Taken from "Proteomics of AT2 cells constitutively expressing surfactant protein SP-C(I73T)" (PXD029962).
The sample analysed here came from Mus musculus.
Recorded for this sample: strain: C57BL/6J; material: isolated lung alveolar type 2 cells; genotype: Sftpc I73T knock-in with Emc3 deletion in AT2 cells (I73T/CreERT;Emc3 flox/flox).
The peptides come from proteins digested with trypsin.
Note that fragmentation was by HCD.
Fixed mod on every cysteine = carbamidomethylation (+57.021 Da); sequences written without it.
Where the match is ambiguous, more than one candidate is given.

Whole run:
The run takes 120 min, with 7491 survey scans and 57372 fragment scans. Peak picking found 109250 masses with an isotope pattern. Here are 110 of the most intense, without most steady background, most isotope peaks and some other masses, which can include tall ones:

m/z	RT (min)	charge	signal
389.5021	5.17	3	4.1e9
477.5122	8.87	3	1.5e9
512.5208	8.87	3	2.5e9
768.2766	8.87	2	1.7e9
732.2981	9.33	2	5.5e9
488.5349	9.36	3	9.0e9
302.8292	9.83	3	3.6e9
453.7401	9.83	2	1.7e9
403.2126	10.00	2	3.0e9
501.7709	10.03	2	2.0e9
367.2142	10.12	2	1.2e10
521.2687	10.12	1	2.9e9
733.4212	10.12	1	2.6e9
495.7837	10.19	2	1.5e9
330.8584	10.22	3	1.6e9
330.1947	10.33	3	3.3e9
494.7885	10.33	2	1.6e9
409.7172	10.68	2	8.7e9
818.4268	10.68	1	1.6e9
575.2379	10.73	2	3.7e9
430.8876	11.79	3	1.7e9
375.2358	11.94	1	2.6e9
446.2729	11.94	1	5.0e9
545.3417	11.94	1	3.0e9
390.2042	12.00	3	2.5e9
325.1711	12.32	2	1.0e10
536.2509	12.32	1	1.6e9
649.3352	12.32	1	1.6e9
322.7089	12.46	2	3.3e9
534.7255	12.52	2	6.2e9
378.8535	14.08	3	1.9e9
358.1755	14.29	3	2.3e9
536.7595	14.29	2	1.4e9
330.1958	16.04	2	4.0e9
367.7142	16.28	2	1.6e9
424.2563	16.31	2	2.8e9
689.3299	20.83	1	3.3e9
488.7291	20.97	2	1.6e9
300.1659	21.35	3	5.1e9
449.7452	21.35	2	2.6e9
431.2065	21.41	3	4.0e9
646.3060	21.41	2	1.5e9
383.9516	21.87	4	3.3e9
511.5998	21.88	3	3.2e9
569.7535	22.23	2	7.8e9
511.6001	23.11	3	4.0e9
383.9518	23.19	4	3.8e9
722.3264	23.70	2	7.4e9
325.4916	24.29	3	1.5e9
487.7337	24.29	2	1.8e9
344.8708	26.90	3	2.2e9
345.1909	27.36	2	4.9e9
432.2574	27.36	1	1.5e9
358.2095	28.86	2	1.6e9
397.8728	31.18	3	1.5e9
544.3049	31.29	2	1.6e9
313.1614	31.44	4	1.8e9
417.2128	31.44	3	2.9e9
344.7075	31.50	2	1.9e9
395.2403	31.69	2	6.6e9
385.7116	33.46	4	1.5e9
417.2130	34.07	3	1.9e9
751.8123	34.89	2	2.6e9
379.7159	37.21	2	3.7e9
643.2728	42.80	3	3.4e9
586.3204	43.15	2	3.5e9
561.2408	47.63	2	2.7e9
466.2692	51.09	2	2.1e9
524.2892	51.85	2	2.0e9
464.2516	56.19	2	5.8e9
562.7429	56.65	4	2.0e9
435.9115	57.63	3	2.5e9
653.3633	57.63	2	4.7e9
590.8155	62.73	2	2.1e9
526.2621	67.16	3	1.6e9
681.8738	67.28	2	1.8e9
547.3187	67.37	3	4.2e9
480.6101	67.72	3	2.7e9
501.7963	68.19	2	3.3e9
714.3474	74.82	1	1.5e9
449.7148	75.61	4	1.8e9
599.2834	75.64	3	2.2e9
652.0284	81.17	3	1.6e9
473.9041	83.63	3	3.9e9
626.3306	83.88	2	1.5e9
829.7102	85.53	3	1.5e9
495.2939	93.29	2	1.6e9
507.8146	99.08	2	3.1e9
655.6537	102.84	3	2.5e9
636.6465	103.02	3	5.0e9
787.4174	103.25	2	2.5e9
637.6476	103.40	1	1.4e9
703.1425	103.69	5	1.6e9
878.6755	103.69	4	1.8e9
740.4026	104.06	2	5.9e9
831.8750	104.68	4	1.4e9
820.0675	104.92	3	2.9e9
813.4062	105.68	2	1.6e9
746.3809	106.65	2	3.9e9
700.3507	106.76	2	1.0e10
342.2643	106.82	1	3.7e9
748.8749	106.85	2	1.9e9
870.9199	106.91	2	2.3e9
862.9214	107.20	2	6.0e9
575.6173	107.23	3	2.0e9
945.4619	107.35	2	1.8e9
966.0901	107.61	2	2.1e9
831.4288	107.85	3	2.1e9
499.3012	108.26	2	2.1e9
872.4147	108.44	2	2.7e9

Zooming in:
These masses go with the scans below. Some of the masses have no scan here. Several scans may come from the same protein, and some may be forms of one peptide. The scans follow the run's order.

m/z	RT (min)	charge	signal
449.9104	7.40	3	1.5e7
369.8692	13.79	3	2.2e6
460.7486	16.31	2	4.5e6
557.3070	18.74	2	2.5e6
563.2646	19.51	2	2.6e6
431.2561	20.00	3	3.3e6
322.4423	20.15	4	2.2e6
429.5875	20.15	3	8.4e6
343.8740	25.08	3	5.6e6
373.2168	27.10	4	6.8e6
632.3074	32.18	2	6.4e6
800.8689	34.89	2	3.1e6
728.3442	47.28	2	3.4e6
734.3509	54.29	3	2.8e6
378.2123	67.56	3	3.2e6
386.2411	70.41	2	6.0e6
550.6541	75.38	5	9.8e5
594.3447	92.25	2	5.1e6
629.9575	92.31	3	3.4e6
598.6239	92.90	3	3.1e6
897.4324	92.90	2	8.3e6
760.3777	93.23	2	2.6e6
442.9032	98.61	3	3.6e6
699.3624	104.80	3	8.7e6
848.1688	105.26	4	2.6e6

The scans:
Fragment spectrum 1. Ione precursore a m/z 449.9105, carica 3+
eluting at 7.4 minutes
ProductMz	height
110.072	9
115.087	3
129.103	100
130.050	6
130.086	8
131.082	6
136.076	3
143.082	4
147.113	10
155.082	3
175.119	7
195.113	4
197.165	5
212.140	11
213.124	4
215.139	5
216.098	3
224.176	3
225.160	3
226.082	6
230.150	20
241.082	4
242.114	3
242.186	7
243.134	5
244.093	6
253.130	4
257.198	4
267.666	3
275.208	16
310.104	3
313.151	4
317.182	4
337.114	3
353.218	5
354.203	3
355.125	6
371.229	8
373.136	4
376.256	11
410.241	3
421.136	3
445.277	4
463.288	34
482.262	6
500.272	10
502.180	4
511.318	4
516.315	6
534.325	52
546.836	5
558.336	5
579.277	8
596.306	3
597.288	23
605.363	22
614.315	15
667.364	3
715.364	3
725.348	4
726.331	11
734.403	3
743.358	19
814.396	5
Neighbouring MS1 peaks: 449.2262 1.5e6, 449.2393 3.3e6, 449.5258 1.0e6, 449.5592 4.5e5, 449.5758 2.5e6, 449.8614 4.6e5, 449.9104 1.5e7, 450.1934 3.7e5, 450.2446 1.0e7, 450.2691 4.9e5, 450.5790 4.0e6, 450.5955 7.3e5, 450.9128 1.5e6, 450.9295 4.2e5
Fragment ions:
- 147.113: y1
- 275.208: y2
- 376.256: y3
- 463.288: y4
- 534.325: y5
- 267.666: y5^2+
- 605.363: y6
- 734.403: y7
- 242.186: b2
- 371.229: b3
- 500.272: b4
- 614.315: b5
- 743.358: b6
- 814.396: b7
- 129.103: y1-H2O
- 130.086: y1-NH3
- 257.198: y2-H2O
- 445.277: y4-H2O
- 516.315: y5-H2O
- 224.176: b2-H2O
- 225.160: b2-NH3
- 353.218: b3-H2O
- 354.203: b3-NH3
- 482.262: b4-H2O
- 596.306: b5-H2O
- 597.288: b5-NH3
- 725.348: b6-H2O
- 726.331: b6-NH3
- 715.364: a6
- 115.087: internal-AA-CO
- 143.082: internal-AA
- 212.140: internal-TK-H2O
- 215.139: internal-LE-CO
- 216.098: internal-EN-CO
- 226.082: internal-EN-H2O
- 230.150: internal-TK
- 243.134: internal-LE
- 244.093: internal-EN
- 317.182: internal-STK
- 355.125: internal-EEN-H2O
- 373.136: internal-EEN
- 502.180: internal-EENE
Suggested sequence: KLEENEAASTKK (secure, 99%)

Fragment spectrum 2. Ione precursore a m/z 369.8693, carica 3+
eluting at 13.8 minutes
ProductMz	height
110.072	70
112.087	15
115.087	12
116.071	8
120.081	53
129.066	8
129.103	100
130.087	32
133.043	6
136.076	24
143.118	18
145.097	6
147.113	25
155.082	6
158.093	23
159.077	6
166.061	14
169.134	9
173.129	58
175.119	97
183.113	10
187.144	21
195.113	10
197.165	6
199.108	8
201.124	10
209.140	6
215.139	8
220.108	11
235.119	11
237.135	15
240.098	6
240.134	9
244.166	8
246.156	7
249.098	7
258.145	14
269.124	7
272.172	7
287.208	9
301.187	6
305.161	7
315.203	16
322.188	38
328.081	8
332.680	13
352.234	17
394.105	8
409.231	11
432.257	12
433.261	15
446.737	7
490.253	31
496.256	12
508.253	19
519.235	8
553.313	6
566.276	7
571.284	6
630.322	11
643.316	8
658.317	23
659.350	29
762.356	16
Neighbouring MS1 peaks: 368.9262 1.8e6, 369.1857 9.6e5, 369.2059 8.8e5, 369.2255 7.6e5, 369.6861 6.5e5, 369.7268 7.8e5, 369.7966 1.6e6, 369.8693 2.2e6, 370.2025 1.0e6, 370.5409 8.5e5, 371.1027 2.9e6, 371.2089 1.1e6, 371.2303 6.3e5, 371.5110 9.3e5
Fragment ions:
- 175.119: y1
- 322.188: y2
- 508.253: y4
- 332.680: y5^2+
- 446.737: y7^2+
- 490.253: y8^2+
- 158.093: y1-NH3
- 305.161: y2-NH3
- 762.356: y6-NH3
- 199.108: b2-NH3
- 112.087: immonium R-NH3
- 120.081: immonium F
Suggested sequence: KSLDRGEFR (secure, 99%)

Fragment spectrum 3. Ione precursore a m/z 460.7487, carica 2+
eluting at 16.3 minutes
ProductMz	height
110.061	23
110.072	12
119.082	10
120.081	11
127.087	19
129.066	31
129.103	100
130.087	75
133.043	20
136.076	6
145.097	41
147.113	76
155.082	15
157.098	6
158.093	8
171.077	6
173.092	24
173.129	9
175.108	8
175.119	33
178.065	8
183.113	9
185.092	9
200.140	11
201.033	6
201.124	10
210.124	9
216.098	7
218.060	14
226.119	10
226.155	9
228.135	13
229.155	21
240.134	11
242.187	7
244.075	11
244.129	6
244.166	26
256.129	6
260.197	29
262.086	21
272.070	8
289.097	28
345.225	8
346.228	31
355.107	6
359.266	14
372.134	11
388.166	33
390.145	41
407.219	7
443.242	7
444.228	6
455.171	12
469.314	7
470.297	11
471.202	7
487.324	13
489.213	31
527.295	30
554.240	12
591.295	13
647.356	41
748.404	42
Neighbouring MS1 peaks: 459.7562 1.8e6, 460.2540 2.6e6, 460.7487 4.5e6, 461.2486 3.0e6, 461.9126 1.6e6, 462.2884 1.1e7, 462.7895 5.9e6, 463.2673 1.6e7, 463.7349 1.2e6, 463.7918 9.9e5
Fragment ions:
- 147.113: y1
- 260.197: y2
- 359.266: y3
- 487.324: y4
- 244.166: y4^2+
- 647.356: y5
- 748.404: y6
- 173.092: b2
- 129.103: y1-H2O
- 130.087: y1-NH3
- 242.187: y2-H2O
- 469.314: y4-H2O
- 470.297: y4-NH3
- 155.082: b2-H2O
- 256.129: b3-H2O
- 145.097: a2
- 372.134: internal-TCQ-H2O
- 388.166: internal-CQV
- 390.145: internal-TCQ
- 489.213: internal-TCQV
- 133.043: immonium C(cam)
Suggested sequence: ATTCQVIK (secure, 99%)

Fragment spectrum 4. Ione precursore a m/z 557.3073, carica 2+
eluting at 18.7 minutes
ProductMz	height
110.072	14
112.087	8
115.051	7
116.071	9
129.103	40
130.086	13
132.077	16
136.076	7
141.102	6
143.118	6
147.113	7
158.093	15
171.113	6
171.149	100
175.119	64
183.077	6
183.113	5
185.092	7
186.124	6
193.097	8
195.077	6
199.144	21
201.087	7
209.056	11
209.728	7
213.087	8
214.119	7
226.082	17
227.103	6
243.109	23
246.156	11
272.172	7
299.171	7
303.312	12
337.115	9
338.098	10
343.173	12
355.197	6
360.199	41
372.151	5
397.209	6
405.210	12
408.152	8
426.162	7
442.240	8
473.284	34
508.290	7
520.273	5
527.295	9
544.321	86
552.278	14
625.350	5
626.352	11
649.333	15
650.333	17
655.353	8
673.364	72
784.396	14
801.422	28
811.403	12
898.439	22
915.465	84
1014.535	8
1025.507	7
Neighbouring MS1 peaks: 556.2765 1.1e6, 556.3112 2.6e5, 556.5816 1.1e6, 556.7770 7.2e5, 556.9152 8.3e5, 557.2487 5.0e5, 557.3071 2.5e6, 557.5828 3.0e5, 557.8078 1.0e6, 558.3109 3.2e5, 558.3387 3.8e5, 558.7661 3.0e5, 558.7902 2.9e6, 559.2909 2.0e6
Fragment ions:
- 175.119: y1
- 246.156: y2
- 360.199: y3
- 473.284: y4
- 544.321: y5
- 673.364: y6
- 801.422: y7
- 915.465: y8
- 1014.535: y9
- 199.144: b2
- 158.093: y1-NH3
- 343.173: y3-NH3
- 527.295: y5-NH3
- 655.353: y6-H2O
- 784.396: y7-NH3
- 898.439: y8-NH3
- 552.278: b5-H2O
- 171.149: a2
- 183.077: internal-EA-H2O
- 186.124: internal-VN-CO
- 201.087: internal-EA
- 214.119: internal-VN
- 243.109: internal-NQ
- 299.171: internal-AIN
- 372.151: internal-NQE
- 112.087: immonium R-NH3
Suggested sequence: VVNQEAINAR (secure, 99%)

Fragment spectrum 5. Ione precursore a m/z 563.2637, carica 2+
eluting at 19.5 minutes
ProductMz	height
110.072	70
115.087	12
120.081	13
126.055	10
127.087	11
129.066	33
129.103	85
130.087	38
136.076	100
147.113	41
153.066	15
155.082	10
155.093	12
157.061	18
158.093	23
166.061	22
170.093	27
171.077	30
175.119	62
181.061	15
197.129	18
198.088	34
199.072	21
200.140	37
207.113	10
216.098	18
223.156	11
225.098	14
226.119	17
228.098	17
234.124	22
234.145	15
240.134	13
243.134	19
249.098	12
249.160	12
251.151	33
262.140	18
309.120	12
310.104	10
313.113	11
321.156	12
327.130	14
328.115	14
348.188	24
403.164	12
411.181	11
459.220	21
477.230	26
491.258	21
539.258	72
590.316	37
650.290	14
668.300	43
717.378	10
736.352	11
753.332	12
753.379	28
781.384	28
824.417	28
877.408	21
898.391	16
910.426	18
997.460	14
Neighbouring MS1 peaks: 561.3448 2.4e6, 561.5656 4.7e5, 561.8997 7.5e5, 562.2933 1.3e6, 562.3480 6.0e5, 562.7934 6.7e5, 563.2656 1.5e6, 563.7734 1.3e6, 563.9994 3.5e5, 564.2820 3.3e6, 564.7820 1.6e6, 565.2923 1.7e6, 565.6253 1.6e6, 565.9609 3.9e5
Fragment ions:
- 175.119: y1
- 539.258: y4
- 668.300: y5
- 781.384: y6
- 910.426: y7
- 997.460: y8
- 216.098: b2
- 158.093: y1-NH3
- 321.156: y2-NH3
- 650.290: y5-H2O
- 198.088: b2-H2O
- 199.072: b2-NH3
- 327.130: b3-H2O
- 328.115: b3-NH3
- 136.076: immonium Y
Suggested sequence: QSELESNYR (secure, 99%)

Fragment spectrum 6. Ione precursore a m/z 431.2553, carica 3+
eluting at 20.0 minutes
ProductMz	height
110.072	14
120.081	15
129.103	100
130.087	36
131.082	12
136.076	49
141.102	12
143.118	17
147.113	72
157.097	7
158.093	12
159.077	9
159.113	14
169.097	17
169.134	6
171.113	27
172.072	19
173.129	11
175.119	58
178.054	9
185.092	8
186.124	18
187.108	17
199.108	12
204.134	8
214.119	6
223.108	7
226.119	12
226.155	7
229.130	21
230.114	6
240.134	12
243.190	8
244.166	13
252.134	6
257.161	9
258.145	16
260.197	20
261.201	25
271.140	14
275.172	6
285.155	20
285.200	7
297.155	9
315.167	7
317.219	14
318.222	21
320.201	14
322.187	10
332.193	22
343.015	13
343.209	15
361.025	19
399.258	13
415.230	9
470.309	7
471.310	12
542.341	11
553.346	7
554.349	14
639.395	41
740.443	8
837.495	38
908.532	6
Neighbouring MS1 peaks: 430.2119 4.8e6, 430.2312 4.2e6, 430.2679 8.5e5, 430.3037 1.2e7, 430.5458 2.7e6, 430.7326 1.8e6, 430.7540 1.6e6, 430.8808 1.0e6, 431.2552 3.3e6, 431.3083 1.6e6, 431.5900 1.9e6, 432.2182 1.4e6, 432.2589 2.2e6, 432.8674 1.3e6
Fragment ions:
- 175.119: y1
- 343.209: y3
- 471.310: y4
- 542.341: y5
- 639.395: y6
- 320.201: y6^2+
- 740.443: y7
- 837.495: y8
- 908.532: y9
- 171.113: b2
- 285.155: b3
- 158.093: y1-NH3
- 229.130: y2-NH3
- 143.118: a2
- 257.161: a3
- 271.140: internal-GNV
Suggested sequence: LGNVAPTPAKPAR (secure, 99%)

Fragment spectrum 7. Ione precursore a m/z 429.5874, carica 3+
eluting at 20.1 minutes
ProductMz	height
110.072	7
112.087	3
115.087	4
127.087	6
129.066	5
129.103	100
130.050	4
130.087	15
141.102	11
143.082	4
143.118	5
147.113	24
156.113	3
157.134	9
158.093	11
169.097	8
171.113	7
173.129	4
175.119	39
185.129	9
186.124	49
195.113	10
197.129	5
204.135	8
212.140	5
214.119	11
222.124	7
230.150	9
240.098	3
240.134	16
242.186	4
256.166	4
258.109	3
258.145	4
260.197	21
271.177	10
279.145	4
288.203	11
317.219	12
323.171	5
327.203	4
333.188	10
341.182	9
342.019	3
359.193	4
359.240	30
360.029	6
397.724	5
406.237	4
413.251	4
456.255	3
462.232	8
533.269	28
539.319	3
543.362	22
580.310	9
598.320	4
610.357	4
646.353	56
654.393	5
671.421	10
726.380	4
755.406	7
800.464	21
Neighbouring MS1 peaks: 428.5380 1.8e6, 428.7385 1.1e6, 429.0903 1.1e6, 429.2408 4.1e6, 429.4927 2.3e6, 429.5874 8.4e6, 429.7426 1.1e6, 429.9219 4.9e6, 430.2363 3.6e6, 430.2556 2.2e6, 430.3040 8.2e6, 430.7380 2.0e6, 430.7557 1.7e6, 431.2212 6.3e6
Fragment ions:
- 175.119: y1
- 288.203: y2
- 359.240: y3
- 543.362: y5
- 671.421: y6
- 800.464: y7
- 258.145: b2
- 359.193: b3
- 158.093: y1-NH3
- 271.177: y2-NH3
- 413.251: y4-NH3
- 654.393: y6-NH3
- 240.134: b2-H2O
- 341.182: b3-H2O
- 598.320: b5-H2O
- 726.380: b6-H2O
- 230.150: a2
- 256.166: internal-LAA
- 112.087: immonium R-NH3
Suggested sequence: EKTKEQLAALR (secure, 99%)

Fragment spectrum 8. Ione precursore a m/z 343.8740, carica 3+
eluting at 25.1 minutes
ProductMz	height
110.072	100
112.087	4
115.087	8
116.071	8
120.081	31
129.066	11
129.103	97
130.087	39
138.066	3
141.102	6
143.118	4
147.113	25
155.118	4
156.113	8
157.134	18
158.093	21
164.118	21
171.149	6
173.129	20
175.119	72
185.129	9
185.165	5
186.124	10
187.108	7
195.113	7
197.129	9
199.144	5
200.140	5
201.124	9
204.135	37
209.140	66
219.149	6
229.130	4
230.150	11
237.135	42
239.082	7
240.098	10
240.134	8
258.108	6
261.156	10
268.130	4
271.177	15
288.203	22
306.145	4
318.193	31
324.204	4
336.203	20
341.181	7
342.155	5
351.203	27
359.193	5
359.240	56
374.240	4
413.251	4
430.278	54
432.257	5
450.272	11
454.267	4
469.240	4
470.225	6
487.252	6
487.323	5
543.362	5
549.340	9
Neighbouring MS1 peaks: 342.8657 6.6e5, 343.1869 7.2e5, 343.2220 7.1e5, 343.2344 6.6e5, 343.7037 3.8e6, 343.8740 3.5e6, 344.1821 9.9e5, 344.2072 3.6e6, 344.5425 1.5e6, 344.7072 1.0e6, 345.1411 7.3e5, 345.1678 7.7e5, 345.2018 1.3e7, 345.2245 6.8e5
Compared with scan 7, the neutral mass is about 257.14 Da lighter. The peaks in common include that scan's y1, y2, y3 and y5.
Fragment ions:
- 175.119: y1
- 288.203: y2
- 359.240: y3
- 430.278: y4
- 543.362: y5
- 230.150: b2
- 359.193: b3
- 487.252: b4
- 158.093: y1-NH3
- 271.177: y2-NH3
- 413.251: y4-NH3
- 341.181: b3-H2O
- 469.240: b4-H2O
- 470.225: b4-NH3
- 112.087: immonium R-NH3
Suggested sequence: TKEQLAALR (secure, 99%)

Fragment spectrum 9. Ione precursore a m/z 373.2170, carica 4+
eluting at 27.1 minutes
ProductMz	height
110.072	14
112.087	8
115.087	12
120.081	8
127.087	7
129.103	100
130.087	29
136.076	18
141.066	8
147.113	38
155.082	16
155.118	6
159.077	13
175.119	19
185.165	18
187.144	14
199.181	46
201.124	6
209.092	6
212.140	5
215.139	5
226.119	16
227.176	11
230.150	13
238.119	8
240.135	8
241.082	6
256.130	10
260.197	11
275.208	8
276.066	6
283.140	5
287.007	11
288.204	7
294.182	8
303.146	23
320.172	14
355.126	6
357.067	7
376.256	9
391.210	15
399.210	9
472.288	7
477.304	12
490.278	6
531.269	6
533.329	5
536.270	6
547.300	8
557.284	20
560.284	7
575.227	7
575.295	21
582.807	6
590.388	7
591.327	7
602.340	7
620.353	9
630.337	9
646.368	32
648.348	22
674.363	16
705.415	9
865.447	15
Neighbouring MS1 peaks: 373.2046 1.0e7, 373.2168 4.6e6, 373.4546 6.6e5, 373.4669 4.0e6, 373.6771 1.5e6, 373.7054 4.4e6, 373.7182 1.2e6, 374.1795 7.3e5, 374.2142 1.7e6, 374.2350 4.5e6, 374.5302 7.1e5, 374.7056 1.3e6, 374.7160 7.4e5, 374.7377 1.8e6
Fragment ions:
- 147.113: y1
- 275.208: y2
- 376.256: y3
- 477.304: y4
- 590.388: y5
- 705.415: y6
- 865.447: y7
- 582.807: y10^2+
- 227.176: b2
- 129.103: y1-H2O
- 130.087: y1-NH3
- 230.150: y4-H2O^2+
- 199.181: a2
Suggested sequence: LLVGNKCDLTTKK (secure, 99%)

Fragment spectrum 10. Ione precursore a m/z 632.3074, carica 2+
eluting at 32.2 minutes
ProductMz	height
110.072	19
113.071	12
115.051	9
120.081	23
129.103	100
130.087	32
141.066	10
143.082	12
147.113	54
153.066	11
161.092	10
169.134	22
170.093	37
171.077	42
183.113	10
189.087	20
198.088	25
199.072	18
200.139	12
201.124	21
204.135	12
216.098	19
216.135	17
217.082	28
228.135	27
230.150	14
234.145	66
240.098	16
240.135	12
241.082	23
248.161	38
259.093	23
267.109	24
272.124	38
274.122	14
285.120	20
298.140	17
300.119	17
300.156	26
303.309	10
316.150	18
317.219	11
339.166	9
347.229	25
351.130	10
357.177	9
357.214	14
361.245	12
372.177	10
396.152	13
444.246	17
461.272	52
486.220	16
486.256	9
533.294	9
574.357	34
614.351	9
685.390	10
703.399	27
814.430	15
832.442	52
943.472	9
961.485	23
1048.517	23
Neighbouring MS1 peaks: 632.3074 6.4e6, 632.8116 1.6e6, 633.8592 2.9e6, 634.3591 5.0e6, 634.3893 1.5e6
Fragment ions:
- 147.113: y1
- 234.145: y2
- 347.229: y3
- 461.272: y4
- 574.357: y5
- 703.399: y6
- 832.442: y7
- 961.485: y8
- 1048.517: y9
- 115.051: b2
- 216.098: b3
- 129.103: y1-H2O
- 130.087: y1-NH3
- 216.135: y2-H2O
- 444.246: y4-NH3
- 685.390: y6-H2O
- 814.430: y7-H2O
- 943.472: y8-H2O
- 198.088: b3-H2O
- 285.120: b4-H2O
- 339.166: internal-EIN-H2O
- 357.177: internal-EIN
- 372.177: internal-EEI
- 486.220: internal-EEIN
Suggested sequence: GGTSEEEINLSK (secure, 99%)

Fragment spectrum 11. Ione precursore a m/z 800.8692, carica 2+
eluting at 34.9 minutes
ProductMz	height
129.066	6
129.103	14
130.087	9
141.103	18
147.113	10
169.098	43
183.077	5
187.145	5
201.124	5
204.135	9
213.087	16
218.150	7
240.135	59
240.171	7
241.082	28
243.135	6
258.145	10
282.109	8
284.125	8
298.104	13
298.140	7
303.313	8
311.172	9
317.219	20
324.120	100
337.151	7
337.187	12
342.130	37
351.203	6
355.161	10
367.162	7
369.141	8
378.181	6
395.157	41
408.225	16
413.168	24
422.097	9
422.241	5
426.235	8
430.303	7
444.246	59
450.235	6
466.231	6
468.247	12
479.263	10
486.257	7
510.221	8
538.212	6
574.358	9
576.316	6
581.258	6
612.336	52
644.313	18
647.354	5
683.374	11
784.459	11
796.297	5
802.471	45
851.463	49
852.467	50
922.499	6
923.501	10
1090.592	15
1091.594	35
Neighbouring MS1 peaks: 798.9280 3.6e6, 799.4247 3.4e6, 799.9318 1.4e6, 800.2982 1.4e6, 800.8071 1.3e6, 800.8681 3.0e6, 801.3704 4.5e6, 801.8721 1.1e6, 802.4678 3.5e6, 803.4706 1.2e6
Fragment ions: no assignments
Suggested sequence: no reliable match

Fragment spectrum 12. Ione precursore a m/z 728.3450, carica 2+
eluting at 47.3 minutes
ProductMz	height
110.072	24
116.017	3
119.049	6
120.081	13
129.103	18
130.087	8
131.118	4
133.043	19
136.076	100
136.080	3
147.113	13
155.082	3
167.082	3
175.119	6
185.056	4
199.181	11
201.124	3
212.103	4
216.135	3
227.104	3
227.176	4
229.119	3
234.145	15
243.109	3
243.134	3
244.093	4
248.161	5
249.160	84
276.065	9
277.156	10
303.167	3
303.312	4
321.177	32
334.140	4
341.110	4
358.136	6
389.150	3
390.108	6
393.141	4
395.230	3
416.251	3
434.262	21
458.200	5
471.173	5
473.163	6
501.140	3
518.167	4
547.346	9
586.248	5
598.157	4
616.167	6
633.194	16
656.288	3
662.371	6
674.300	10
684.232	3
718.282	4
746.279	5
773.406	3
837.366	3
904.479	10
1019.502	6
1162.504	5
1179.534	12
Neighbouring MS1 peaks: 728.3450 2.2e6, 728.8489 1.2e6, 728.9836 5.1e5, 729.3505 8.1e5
Fragment ions:
- 147.113: y1
- 234.145: y2
- 321.177: y3
- 434.262: y4
- 547.346: y5
- 662.371: y6
- 904.479: y8
- 1019.502: y9
- 1179.534: y10
- 277.156: b2
- 129.103: y1-H2O
- 130.087: y1-NH3
- 216.135: y2-H2O
- 303.167: y3-H2O
- 416.251: y4-H2O
- 773.406: y7-NH3
- 1162.504: y10-NH3
- 249.160: a2
- 199.181: internal-LI-CO
- 201.124: internal-IS
- 227.176: internal-LI
- 229.119: internal-DL
- 243.109: internal-NQ
- 244.093: internal-QD
- 276.065: internal-CD
- 358.136: internal-DNQ
- 389.150: internal-ICD
- 390.108: internal-CDN
- 473.163: internal-DNQD
- 518.167: internal-CDNQ
- 133.043: immonium C(cam)
- 136.076: immonium Y
Suggested sequence: YICDNQDLISSK (favoured, 75%) or anything else (outside chance, 25%)

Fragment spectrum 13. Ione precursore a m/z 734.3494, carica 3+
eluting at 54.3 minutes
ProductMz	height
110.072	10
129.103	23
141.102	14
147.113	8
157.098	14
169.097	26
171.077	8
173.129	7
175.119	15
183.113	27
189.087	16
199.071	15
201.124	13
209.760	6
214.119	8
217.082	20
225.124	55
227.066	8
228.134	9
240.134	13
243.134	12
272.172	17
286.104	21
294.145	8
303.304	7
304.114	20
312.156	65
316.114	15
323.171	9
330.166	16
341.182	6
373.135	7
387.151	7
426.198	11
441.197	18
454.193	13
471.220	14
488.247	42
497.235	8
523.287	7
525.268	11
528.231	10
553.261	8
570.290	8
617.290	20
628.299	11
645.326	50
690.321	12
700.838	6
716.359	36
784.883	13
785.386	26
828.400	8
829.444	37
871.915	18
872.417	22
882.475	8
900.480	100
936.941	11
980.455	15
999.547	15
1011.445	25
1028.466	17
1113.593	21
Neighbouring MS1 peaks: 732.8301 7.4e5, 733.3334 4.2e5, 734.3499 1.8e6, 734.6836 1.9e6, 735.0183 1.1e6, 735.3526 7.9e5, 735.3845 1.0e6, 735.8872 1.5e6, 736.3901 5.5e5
Fragment ions:
- 175.119: y1
- 272.172: y2
- 645.326: y5
- 1028.466: y9
- 700.838: y13^2+
- 784.883: y15^2+
- 828.400: y16^2+
- 871.915: y17^2+
- 243.134: b2
- 330.166: b3
- 628.299: y5-NH3
- 1011.445: y9-NH3
- 225.124: b2-H2O
- 312.156: b3-H2O
- 441.197: b4-H2O
- 528.231: b5-H2O
- 240.134: internal-PAA
- 286.104: internal-SES-H2O
- 304.114: internal-SES
- 341.182: internal-PAAT
- 872.417: y17^2+ iso1
Suggested sequence: (+42.01)-SISESSPAATSLPNGDCGRPR (secure, 99%)

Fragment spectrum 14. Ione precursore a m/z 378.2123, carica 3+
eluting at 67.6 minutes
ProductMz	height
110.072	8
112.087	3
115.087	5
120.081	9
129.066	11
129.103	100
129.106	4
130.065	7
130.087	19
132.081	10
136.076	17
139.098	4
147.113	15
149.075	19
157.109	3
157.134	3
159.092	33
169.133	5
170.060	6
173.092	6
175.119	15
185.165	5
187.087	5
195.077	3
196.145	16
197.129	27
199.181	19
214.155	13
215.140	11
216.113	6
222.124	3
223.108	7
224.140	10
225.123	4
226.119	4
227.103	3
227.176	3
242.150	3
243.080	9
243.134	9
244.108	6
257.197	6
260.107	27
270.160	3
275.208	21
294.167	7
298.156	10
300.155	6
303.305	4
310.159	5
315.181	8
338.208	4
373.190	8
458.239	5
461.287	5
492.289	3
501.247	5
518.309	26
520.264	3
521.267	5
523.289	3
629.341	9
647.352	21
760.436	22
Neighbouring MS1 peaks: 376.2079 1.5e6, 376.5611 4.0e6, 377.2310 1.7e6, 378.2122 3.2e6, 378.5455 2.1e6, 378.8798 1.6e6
Fragment ions:
- 147.113: y1
- 275.208: y2
- 461.287: y3
- 518.309: y4
- 647.352: y5
- 760.436: y6
- 260.107: b2
- 373.190: b3
- 129.103: y1-H2O
- 130.087: y1-NH3
- 257.197: y2-H2O
- 629.341: y5-H2O
- 492.289: y8-H2O^2+
- 243.080: b2-NH3
- 300.155: internal-LEG
- 501.247: internal-EGWK
- 159.092: immonium W
Suggested sequence: MQILEGWKK (secure, 99%)

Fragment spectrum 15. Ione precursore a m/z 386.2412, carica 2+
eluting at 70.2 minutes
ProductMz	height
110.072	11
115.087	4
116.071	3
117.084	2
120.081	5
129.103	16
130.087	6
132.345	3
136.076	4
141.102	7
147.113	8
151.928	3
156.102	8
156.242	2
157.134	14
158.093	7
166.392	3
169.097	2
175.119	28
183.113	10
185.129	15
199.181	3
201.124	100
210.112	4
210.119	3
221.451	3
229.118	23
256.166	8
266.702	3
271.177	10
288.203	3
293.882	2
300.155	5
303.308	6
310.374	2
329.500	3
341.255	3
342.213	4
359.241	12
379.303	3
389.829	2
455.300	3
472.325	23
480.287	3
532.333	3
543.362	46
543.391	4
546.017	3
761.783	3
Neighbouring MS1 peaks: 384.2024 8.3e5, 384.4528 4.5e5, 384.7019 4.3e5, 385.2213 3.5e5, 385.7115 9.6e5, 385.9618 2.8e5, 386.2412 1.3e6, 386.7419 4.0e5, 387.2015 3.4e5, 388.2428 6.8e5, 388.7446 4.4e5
Fragment ions:
- 175.119: y1
- 288.203: y2
- 359.241: y3
- 472.325: y4
- 543.362: y5
- 229.118: b2
- 300.155: b3
- 158.093: y1-NH3
- 271.177: y2-NH3
- 342.213: y3-NH3
- 455.300: y4-NH3
- 201.124: a2
- 157.134: internal-LA-CO
- 185.129: internal-LA
- 256.166: internal-ALA
Suggested sequence: DLALAIR (favoured, 80%) or anything else (outside chance, 20%)

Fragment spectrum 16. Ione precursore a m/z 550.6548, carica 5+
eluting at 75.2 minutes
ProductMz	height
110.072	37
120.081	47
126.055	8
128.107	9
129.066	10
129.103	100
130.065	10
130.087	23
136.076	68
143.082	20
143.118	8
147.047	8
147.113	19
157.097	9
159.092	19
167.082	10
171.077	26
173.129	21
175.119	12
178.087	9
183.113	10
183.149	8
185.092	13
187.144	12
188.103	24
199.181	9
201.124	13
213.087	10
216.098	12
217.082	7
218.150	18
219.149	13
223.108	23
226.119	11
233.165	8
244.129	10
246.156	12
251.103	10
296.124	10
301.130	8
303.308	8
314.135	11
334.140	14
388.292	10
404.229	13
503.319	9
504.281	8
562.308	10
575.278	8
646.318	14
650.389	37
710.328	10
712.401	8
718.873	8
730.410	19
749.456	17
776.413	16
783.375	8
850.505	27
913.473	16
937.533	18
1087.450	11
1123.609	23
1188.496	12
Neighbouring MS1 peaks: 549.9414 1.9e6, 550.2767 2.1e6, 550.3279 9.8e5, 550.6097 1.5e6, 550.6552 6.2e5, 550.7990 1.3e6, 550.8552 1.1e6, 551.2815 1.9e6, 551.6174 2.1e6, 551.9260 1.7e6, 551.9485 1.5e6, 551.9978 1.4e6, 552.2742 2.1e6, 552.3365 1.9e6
Fragment ions:
- 175.119: y1
- 246.156: y2
- 188.103: y3^2+
- 575.278: y5
- 646.318: y6
- 783.375: y7
- 110.072: immonium H
- 136.076: immonium Y
- 159.092: immonium W
Suggested sequence: MDKEETKDWILPSDYDHAEAEAR (probable, 90%)

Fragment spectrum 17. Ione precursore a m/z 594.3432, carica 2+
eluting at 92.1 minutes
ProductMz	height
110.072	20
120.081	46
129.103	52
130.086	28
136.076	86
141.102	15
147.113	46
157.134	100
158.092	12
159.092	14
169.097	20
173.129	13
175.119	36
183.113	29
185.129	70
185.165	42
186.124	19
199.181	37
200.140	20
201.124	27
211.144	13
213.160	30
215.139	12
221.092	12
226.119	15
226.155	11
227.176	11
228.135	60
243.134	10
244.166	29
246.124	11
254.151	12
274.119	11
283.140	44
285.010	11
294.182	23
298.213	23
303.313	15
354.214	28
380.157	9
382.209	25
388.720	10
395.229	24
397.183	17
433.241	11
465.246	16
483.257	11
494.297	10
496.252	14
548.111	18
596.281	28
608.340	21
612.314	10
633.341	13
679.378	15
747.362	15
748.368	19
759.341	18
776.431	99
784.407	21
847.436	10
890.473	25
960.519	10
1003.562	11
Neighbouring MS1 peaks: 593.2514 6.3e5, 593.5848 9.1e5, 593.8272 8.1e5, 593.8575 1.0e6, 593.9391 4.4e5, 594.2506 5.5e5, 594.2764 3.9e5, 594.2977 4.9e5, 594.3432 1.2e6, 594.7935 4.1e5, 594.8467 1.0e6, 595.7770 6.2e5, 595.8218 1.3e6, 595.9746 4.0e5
Fragment ions:
- 147.113: y1
- 294.182: y2
- 395.229: y3
- 494.297: y4
- 608.340: y5
- 679.378: y6
- 776.431: y7
- 388.720: y7^2+
- 890.473: y8
- 1003.562: y9
- 185.129: b2
- 298.213: b3
- 129.103: y1-H2O
- 130.086: y1-NH3
- 157.134: a2
- 283.140: internal-NPA
- 382.209: internal-PANV
- 397.183: internal-NPAN
- 483.257: internal-PANVT
- 120.081: immonium F
Suggested sequence: ALINPANVTFK (secure, 99%)

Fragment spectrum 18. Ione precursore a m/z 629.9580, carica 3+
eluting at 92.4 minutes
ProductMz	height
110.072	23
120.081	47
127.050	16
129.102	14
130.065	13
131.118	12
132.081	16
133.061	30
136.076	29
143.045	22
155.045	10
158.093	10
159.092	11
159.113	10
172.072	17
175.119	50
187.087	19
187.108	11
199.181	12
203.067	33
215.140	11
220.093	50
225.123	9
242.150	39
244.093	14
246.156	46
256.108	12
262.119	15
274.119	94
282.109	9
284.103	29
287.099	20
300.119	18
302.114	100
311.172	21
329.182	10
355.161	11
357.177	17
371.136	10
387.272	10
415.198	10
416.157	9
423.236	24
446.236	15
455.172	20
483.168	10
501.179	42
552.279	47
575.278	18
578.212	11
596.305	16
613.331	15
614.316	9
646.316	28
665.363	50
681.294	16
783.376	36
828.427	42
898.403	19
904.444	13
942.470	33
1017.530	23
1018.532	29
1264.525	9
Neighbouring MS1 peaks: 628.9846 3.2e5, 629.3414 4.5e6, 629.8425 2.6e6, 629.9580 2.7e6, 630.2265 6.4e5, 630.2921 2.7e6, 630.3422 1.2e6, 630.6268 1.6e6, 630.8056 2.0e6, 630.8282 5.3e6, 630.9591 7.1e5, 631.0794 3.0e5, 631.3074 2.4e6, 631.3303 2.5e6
Compared with scan 16, this peptide measures about 861.39 Da lighter. Recurring here: scan 16's y1, y2, y5, y6 and y7.
Fragment ions:
- 175.119: y1
- 246.156: y2
- 446.236: y4
- 575.278: y5
- 646.316: y6
- 783.376: y7
- 898.403: y8
- 302.114: b2
- 415.198: b3
- 158.093: y1-NH3
- 284.103: b2-H2O
- 274.119: a2
- 282.109: internal-PSD-H2O
- 300.119: internal-PSD
- 416.157: internal-YDH
- 578.212: internal-PSDYD
- 110.072: immonium H
- 136.076: immonium Y
- 159.092: immonium W
Suggested sequence: DWILPSDYDHAEAEAR (secure, 99%)
Probable second peptide in the scan: GNFNYIEFTR/2 at m/z 630.81, with b2 172.072, y3 423.236, y4 552.279, y5 665.363, y6 828.427, y7 942.470

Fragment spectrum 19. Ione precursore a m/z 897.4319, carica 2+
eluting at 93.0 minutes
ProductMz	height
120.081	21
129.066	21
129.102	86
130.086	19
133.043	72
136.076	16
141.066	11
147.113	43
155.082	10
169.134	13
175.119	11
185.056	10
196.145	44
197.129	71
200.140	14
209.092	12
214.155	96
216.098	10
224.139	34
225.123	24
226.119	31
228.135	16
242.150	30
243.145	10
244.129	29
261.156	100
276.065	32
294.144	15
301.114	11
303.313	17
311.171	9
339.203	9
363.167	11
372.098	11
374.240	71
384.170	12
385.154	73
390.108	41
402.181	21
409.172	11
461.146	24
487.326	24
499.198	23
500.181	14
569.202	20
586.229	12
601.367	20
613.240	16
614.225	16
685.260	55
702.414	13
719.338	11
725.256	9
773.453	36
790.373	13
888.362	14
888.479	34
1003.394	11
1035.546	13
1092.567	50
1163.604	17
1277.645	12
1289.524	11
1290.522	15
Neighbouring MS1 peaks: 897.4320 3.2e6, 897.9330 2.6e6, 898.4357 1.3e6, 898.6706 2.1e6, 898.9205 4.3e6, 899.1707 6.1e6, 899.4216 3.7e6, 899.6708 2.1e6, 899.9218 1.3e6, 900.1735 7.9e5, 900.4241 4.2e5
Fragment ions:
- 147.113: y1
- 261.156: y2
- 374.240: y3
- 487.326: y4
- 601.367: y5
- 702.414: y6
- 773.453: y7
- 888.479: y8
- 1035.546: y9
- 1092.567: y10
- 1163.604: y11
- 1277.645: y12
- 242.150: b2
- 402.181: b3
- 129.102: y1-H2O
- 130.086: y1-NH3
- 243.145: y2-H2O
- 244.129: y2-NH3
- 224.139: b2-H2O
- 225.123: b2-NH3
- 384.170: b3-H2O
- 385.154: b3-NH3
- 499.198: b4-H2O
- 500.181: b4-NH3
- 613.240: b5-H2O
- 614.225: b5-NH3
- 685.260: b6-NH3
- 888.362: b8-H2O
- 1003.394: b9-H2O
- 1289.524: b12-H2O
- 214.155: a2
- 129.066: internal-AG
- 200.140: internal-NI-CO
- 216.098: internal-TN
- 228.135: internal-NI
- 276.065: internal-CD
- 301.114: internal-DNA
- 390.108: internal-CDN
- 461.146: internal-CDNA
- 120.081: immonium F
- 133.043: immonium C(cam)
- 1290.522: b12-H2O iso1
Suggested sequence: QLCDNAGFDATNILNK (secure, 99%)

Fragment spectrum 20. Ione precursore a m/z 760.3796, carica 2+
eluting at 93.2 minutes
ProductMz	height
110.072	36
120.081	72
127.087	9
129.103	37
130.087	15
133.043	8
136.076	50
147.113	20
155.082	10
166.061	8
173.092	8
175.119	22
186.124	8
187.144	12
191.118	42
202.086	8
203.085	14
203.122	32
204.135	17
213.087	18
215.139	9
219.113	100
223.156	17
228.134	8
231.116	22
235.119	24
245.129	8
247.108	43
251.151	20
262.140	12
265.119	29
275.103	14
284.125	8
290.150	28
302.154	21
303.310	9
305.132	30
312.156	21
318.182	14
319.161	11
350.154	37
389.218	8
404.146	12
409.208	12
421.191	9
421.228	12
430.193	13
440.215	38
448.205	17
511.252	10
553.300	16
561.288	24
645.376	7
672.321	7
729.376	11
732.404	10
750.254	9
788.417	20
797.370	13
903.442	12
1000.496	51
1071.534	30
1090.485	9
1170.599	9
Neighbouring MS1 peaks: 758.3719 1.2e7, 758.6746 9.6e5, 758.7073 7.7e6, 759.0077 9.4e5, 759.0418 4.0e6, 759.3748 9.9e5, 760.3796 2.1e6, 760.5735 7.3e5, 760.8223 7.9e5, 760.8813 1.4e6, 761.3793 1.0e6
Fragment ions:
- 147.113: y1
- 204.135: y2
- 319.161: y3
- 448.205: y4
- 561.288: y5
- 788.417: y7
- 903.442: y8
- 1000.496: y9
- 1071.534: y10
- 1170.599: y11
- 219.113: b2
- 350.154: b3
- 129.103: y1-H2O
- 130.087: y1-NH3
- 186.124: y2-H2O
- 430.193: y4-H2O
- 672.321: y6-NH3
- 191.118: a2
- 284.125: internal-APD
- 302.154: internal-AMV
- 312.156: internal-PDV
- 440.215: internal-PDVQ
- 553.300: internal-PDVQI
- 120.081: immonium F
Suggested sequence: FAMVAPDVQIEDGK (secure, 99%)

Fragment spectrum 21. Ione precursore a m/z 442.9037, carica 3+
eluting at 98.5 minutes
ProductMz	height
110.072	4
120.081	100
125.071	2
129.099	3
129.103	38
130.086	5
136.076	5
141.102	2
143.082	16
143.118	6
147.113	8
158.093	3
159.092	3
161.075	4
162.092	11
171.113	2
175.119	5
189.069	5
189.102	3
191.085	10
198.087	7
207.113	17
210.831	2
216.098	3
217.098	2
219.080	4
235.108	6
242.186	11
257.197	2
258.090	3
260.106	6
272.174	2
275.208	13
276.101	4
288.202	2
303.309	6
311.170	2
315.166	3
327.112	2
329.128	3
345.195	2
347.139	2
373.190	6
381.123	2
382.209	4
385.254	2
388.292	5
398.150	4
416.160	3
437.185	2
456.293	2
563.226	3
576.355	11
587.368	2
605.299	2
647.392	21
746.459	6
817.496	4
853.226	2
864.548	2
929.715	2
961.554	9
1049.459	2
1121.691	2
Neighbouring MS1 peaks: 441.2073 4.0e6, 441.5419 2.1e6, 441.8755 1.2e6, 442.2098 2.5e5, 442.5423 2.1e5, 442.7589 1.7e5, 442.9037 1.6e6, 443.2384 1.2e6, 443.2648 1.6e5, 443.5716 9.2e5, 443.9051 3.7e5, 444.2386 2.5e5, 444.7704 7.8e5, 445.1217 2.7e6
Fragment ions:
- 147.113: y1
- 275.208: y2
- 388.292: y3
- 576.355: y5
- 647.392: y6
- 746.459: y7
- 817.496: y8
- 961.554: y10
- 235.108: b2
- 129.103: y1-H2O
- 130.086: y1-NH3
- 257.197: y2-H2O
- 217.098: b2-H2O
- 563.226: b6-H2O
- 207.113: a2
- 143.118: internal-AV-CO
- 161.075: internal-MG-CO
- 171.113: internal-AV
- 189.069: internal-MG
- 191.085: internal-SM-CO
- 198.087: internal-GSA-H2O
- 216.098: internal-GSA
- 219.080: internal-SM
- 242.186: internal-LK
- 258.090: internal-SMG-H2O
- 260.106: internal-AGM
- 276.101: internal-SMG
- 315.166: internal-GSAV
- 347.139: internal-MGSA
- 373.190: internal-AGML
- 120.081: immonium F
Suggested sequence: FSMGSAVAGMLKK (secure, 99%)

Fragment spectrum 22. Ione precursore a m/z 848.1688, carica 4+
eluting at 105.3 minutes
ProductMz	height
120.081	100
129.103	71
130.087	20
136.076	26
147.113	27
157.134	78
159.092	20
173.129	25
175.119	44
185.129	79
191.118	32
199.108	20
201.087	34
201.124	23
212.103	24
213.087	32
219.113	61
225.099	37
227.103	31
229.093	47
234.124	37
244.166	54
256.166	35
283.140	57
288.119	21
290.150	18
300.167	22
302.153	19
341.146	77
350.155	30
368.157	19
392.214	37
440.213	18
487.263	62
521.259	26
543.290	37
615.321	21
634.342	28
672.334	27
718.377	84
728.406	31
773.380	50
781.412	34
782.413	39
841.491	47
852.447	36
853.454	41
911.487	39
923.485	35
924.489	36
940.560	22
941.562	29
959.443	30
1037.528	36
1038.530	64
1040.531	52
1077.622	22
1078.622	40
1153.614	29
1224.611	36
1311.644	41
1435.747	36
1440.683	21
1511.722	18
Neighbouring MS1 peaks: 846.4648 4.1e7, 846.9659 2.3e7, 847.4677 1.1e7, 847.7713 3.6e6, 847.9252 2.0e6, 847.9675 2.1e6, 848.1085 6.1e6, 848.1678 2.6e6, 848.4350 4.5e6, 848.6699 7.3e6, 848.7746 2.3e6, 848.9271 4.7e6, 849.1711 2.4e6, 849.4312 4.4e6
Against scan 20, this peptide measures about 1869.90 Da heavier. Recurring here: scan 20's b2, b3 and y1.
Fragment ions:
- 147.113: y1
- 244.166: y2
- 543.290: y5
- 672.334: y6
- 773.380: y7
- 959.443: y9
- 1037.528: y20^2+
- 219.113: b2
- 350.155: b3
- 129.103: y1-H2O
- 130.087: y1-NH3
- 191.118: a2
- 288.119: internal-GET
- 302.153: internal-AMV
- 440.213: internal-PDVQ
- 120.081: immonium F
Suggested sequence: FAMVAPDVQIEDGKGTILISSEEGETEANNPK (probable, 90%)
Probable second peptide in the scan: GGNVGINSFGFGGSNVHVILQPNTR/3 at m/z 847.77, with y1 175.119, b3 229.093, y4 487.263, y5 615.321, y6 728.406, y7 841.491, y8 940.560, y9 1077.622

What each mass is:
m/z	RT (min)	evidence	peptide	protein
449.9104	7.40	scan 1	KLEENEAASTKK	Uba2
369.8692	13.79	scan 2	KSLDRGEFR	Myo1c
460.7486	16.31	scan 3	ATTCQVIK	Akap12
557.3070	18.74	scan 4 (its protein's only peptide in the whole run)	VVNQEAINAR	ODAD3 (rests on one peptide)
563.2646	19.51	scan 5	QSELESNYR	Os9
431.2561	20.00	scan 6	LGNVAPTPAKPAR	Tcof1
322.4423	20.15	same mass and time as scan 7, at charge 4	EKTKEQLAALR	Atp5if1
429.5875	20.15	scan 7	EKTKEQLAALR	Atp5if1
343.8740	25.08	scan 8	TKEQLAALR	Atp5if1
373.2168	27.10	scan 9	LLVGNKCDLTTKK	Rab1a
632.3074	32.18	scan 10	GGTSEEEINLSK	Ces1e
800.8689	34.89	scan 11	unknown	-
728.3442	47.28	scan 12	YICDNQDLISSK (uncertain)	-
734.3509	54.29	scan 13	(+42.01)-SISESSPAATSLPNGDCGRPR	Adss2
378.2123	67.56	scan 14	MQILEGWKK	Nqo1
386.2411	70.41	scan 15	DLALAIR (uncertain)	Capg, if the peptide is right
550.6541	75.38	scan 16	MDKEETKDWILPSDYDHAEAEAR	Calu
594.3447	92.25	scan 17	ALINPANVTFK	Lypla1
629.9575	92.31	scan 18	DWILPSDYDHAEAEAR	Calu
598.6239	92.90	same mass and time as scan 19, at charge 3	QLCDNAGFDATNILNK	Cct7
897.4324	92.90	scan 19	QLCDNAGFDATNILNK	Cct7
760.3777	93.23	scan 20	FAMVAPDVQIEDGK	Uba2
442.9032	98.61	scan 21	FSMGSAVAGMLKK	Acad9
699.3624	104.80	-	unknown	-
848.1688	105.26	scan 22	FAMVAPDVQIEDGKGTILISSEEGETEANNPK	Uba2

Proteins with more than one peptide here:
- Scans 1, 20 and 22: 3 peptides of SUMO-activating enzyme subunit 2 (Uba2, Q9Z1F9). These scans cover residues 471-502 and 611-622 of its 638 residues.
- Scans 7 and 8: 2 peptides of ATPase inhibitor, mitochondrial (Atp5if1, O35143). These scans cover residues 61-71 of its 106 residues.
- Scans 16 and 18: 2 peptides of Calumenin (Calu, O35887). These scans cover residues 249-271 of its 315 residues.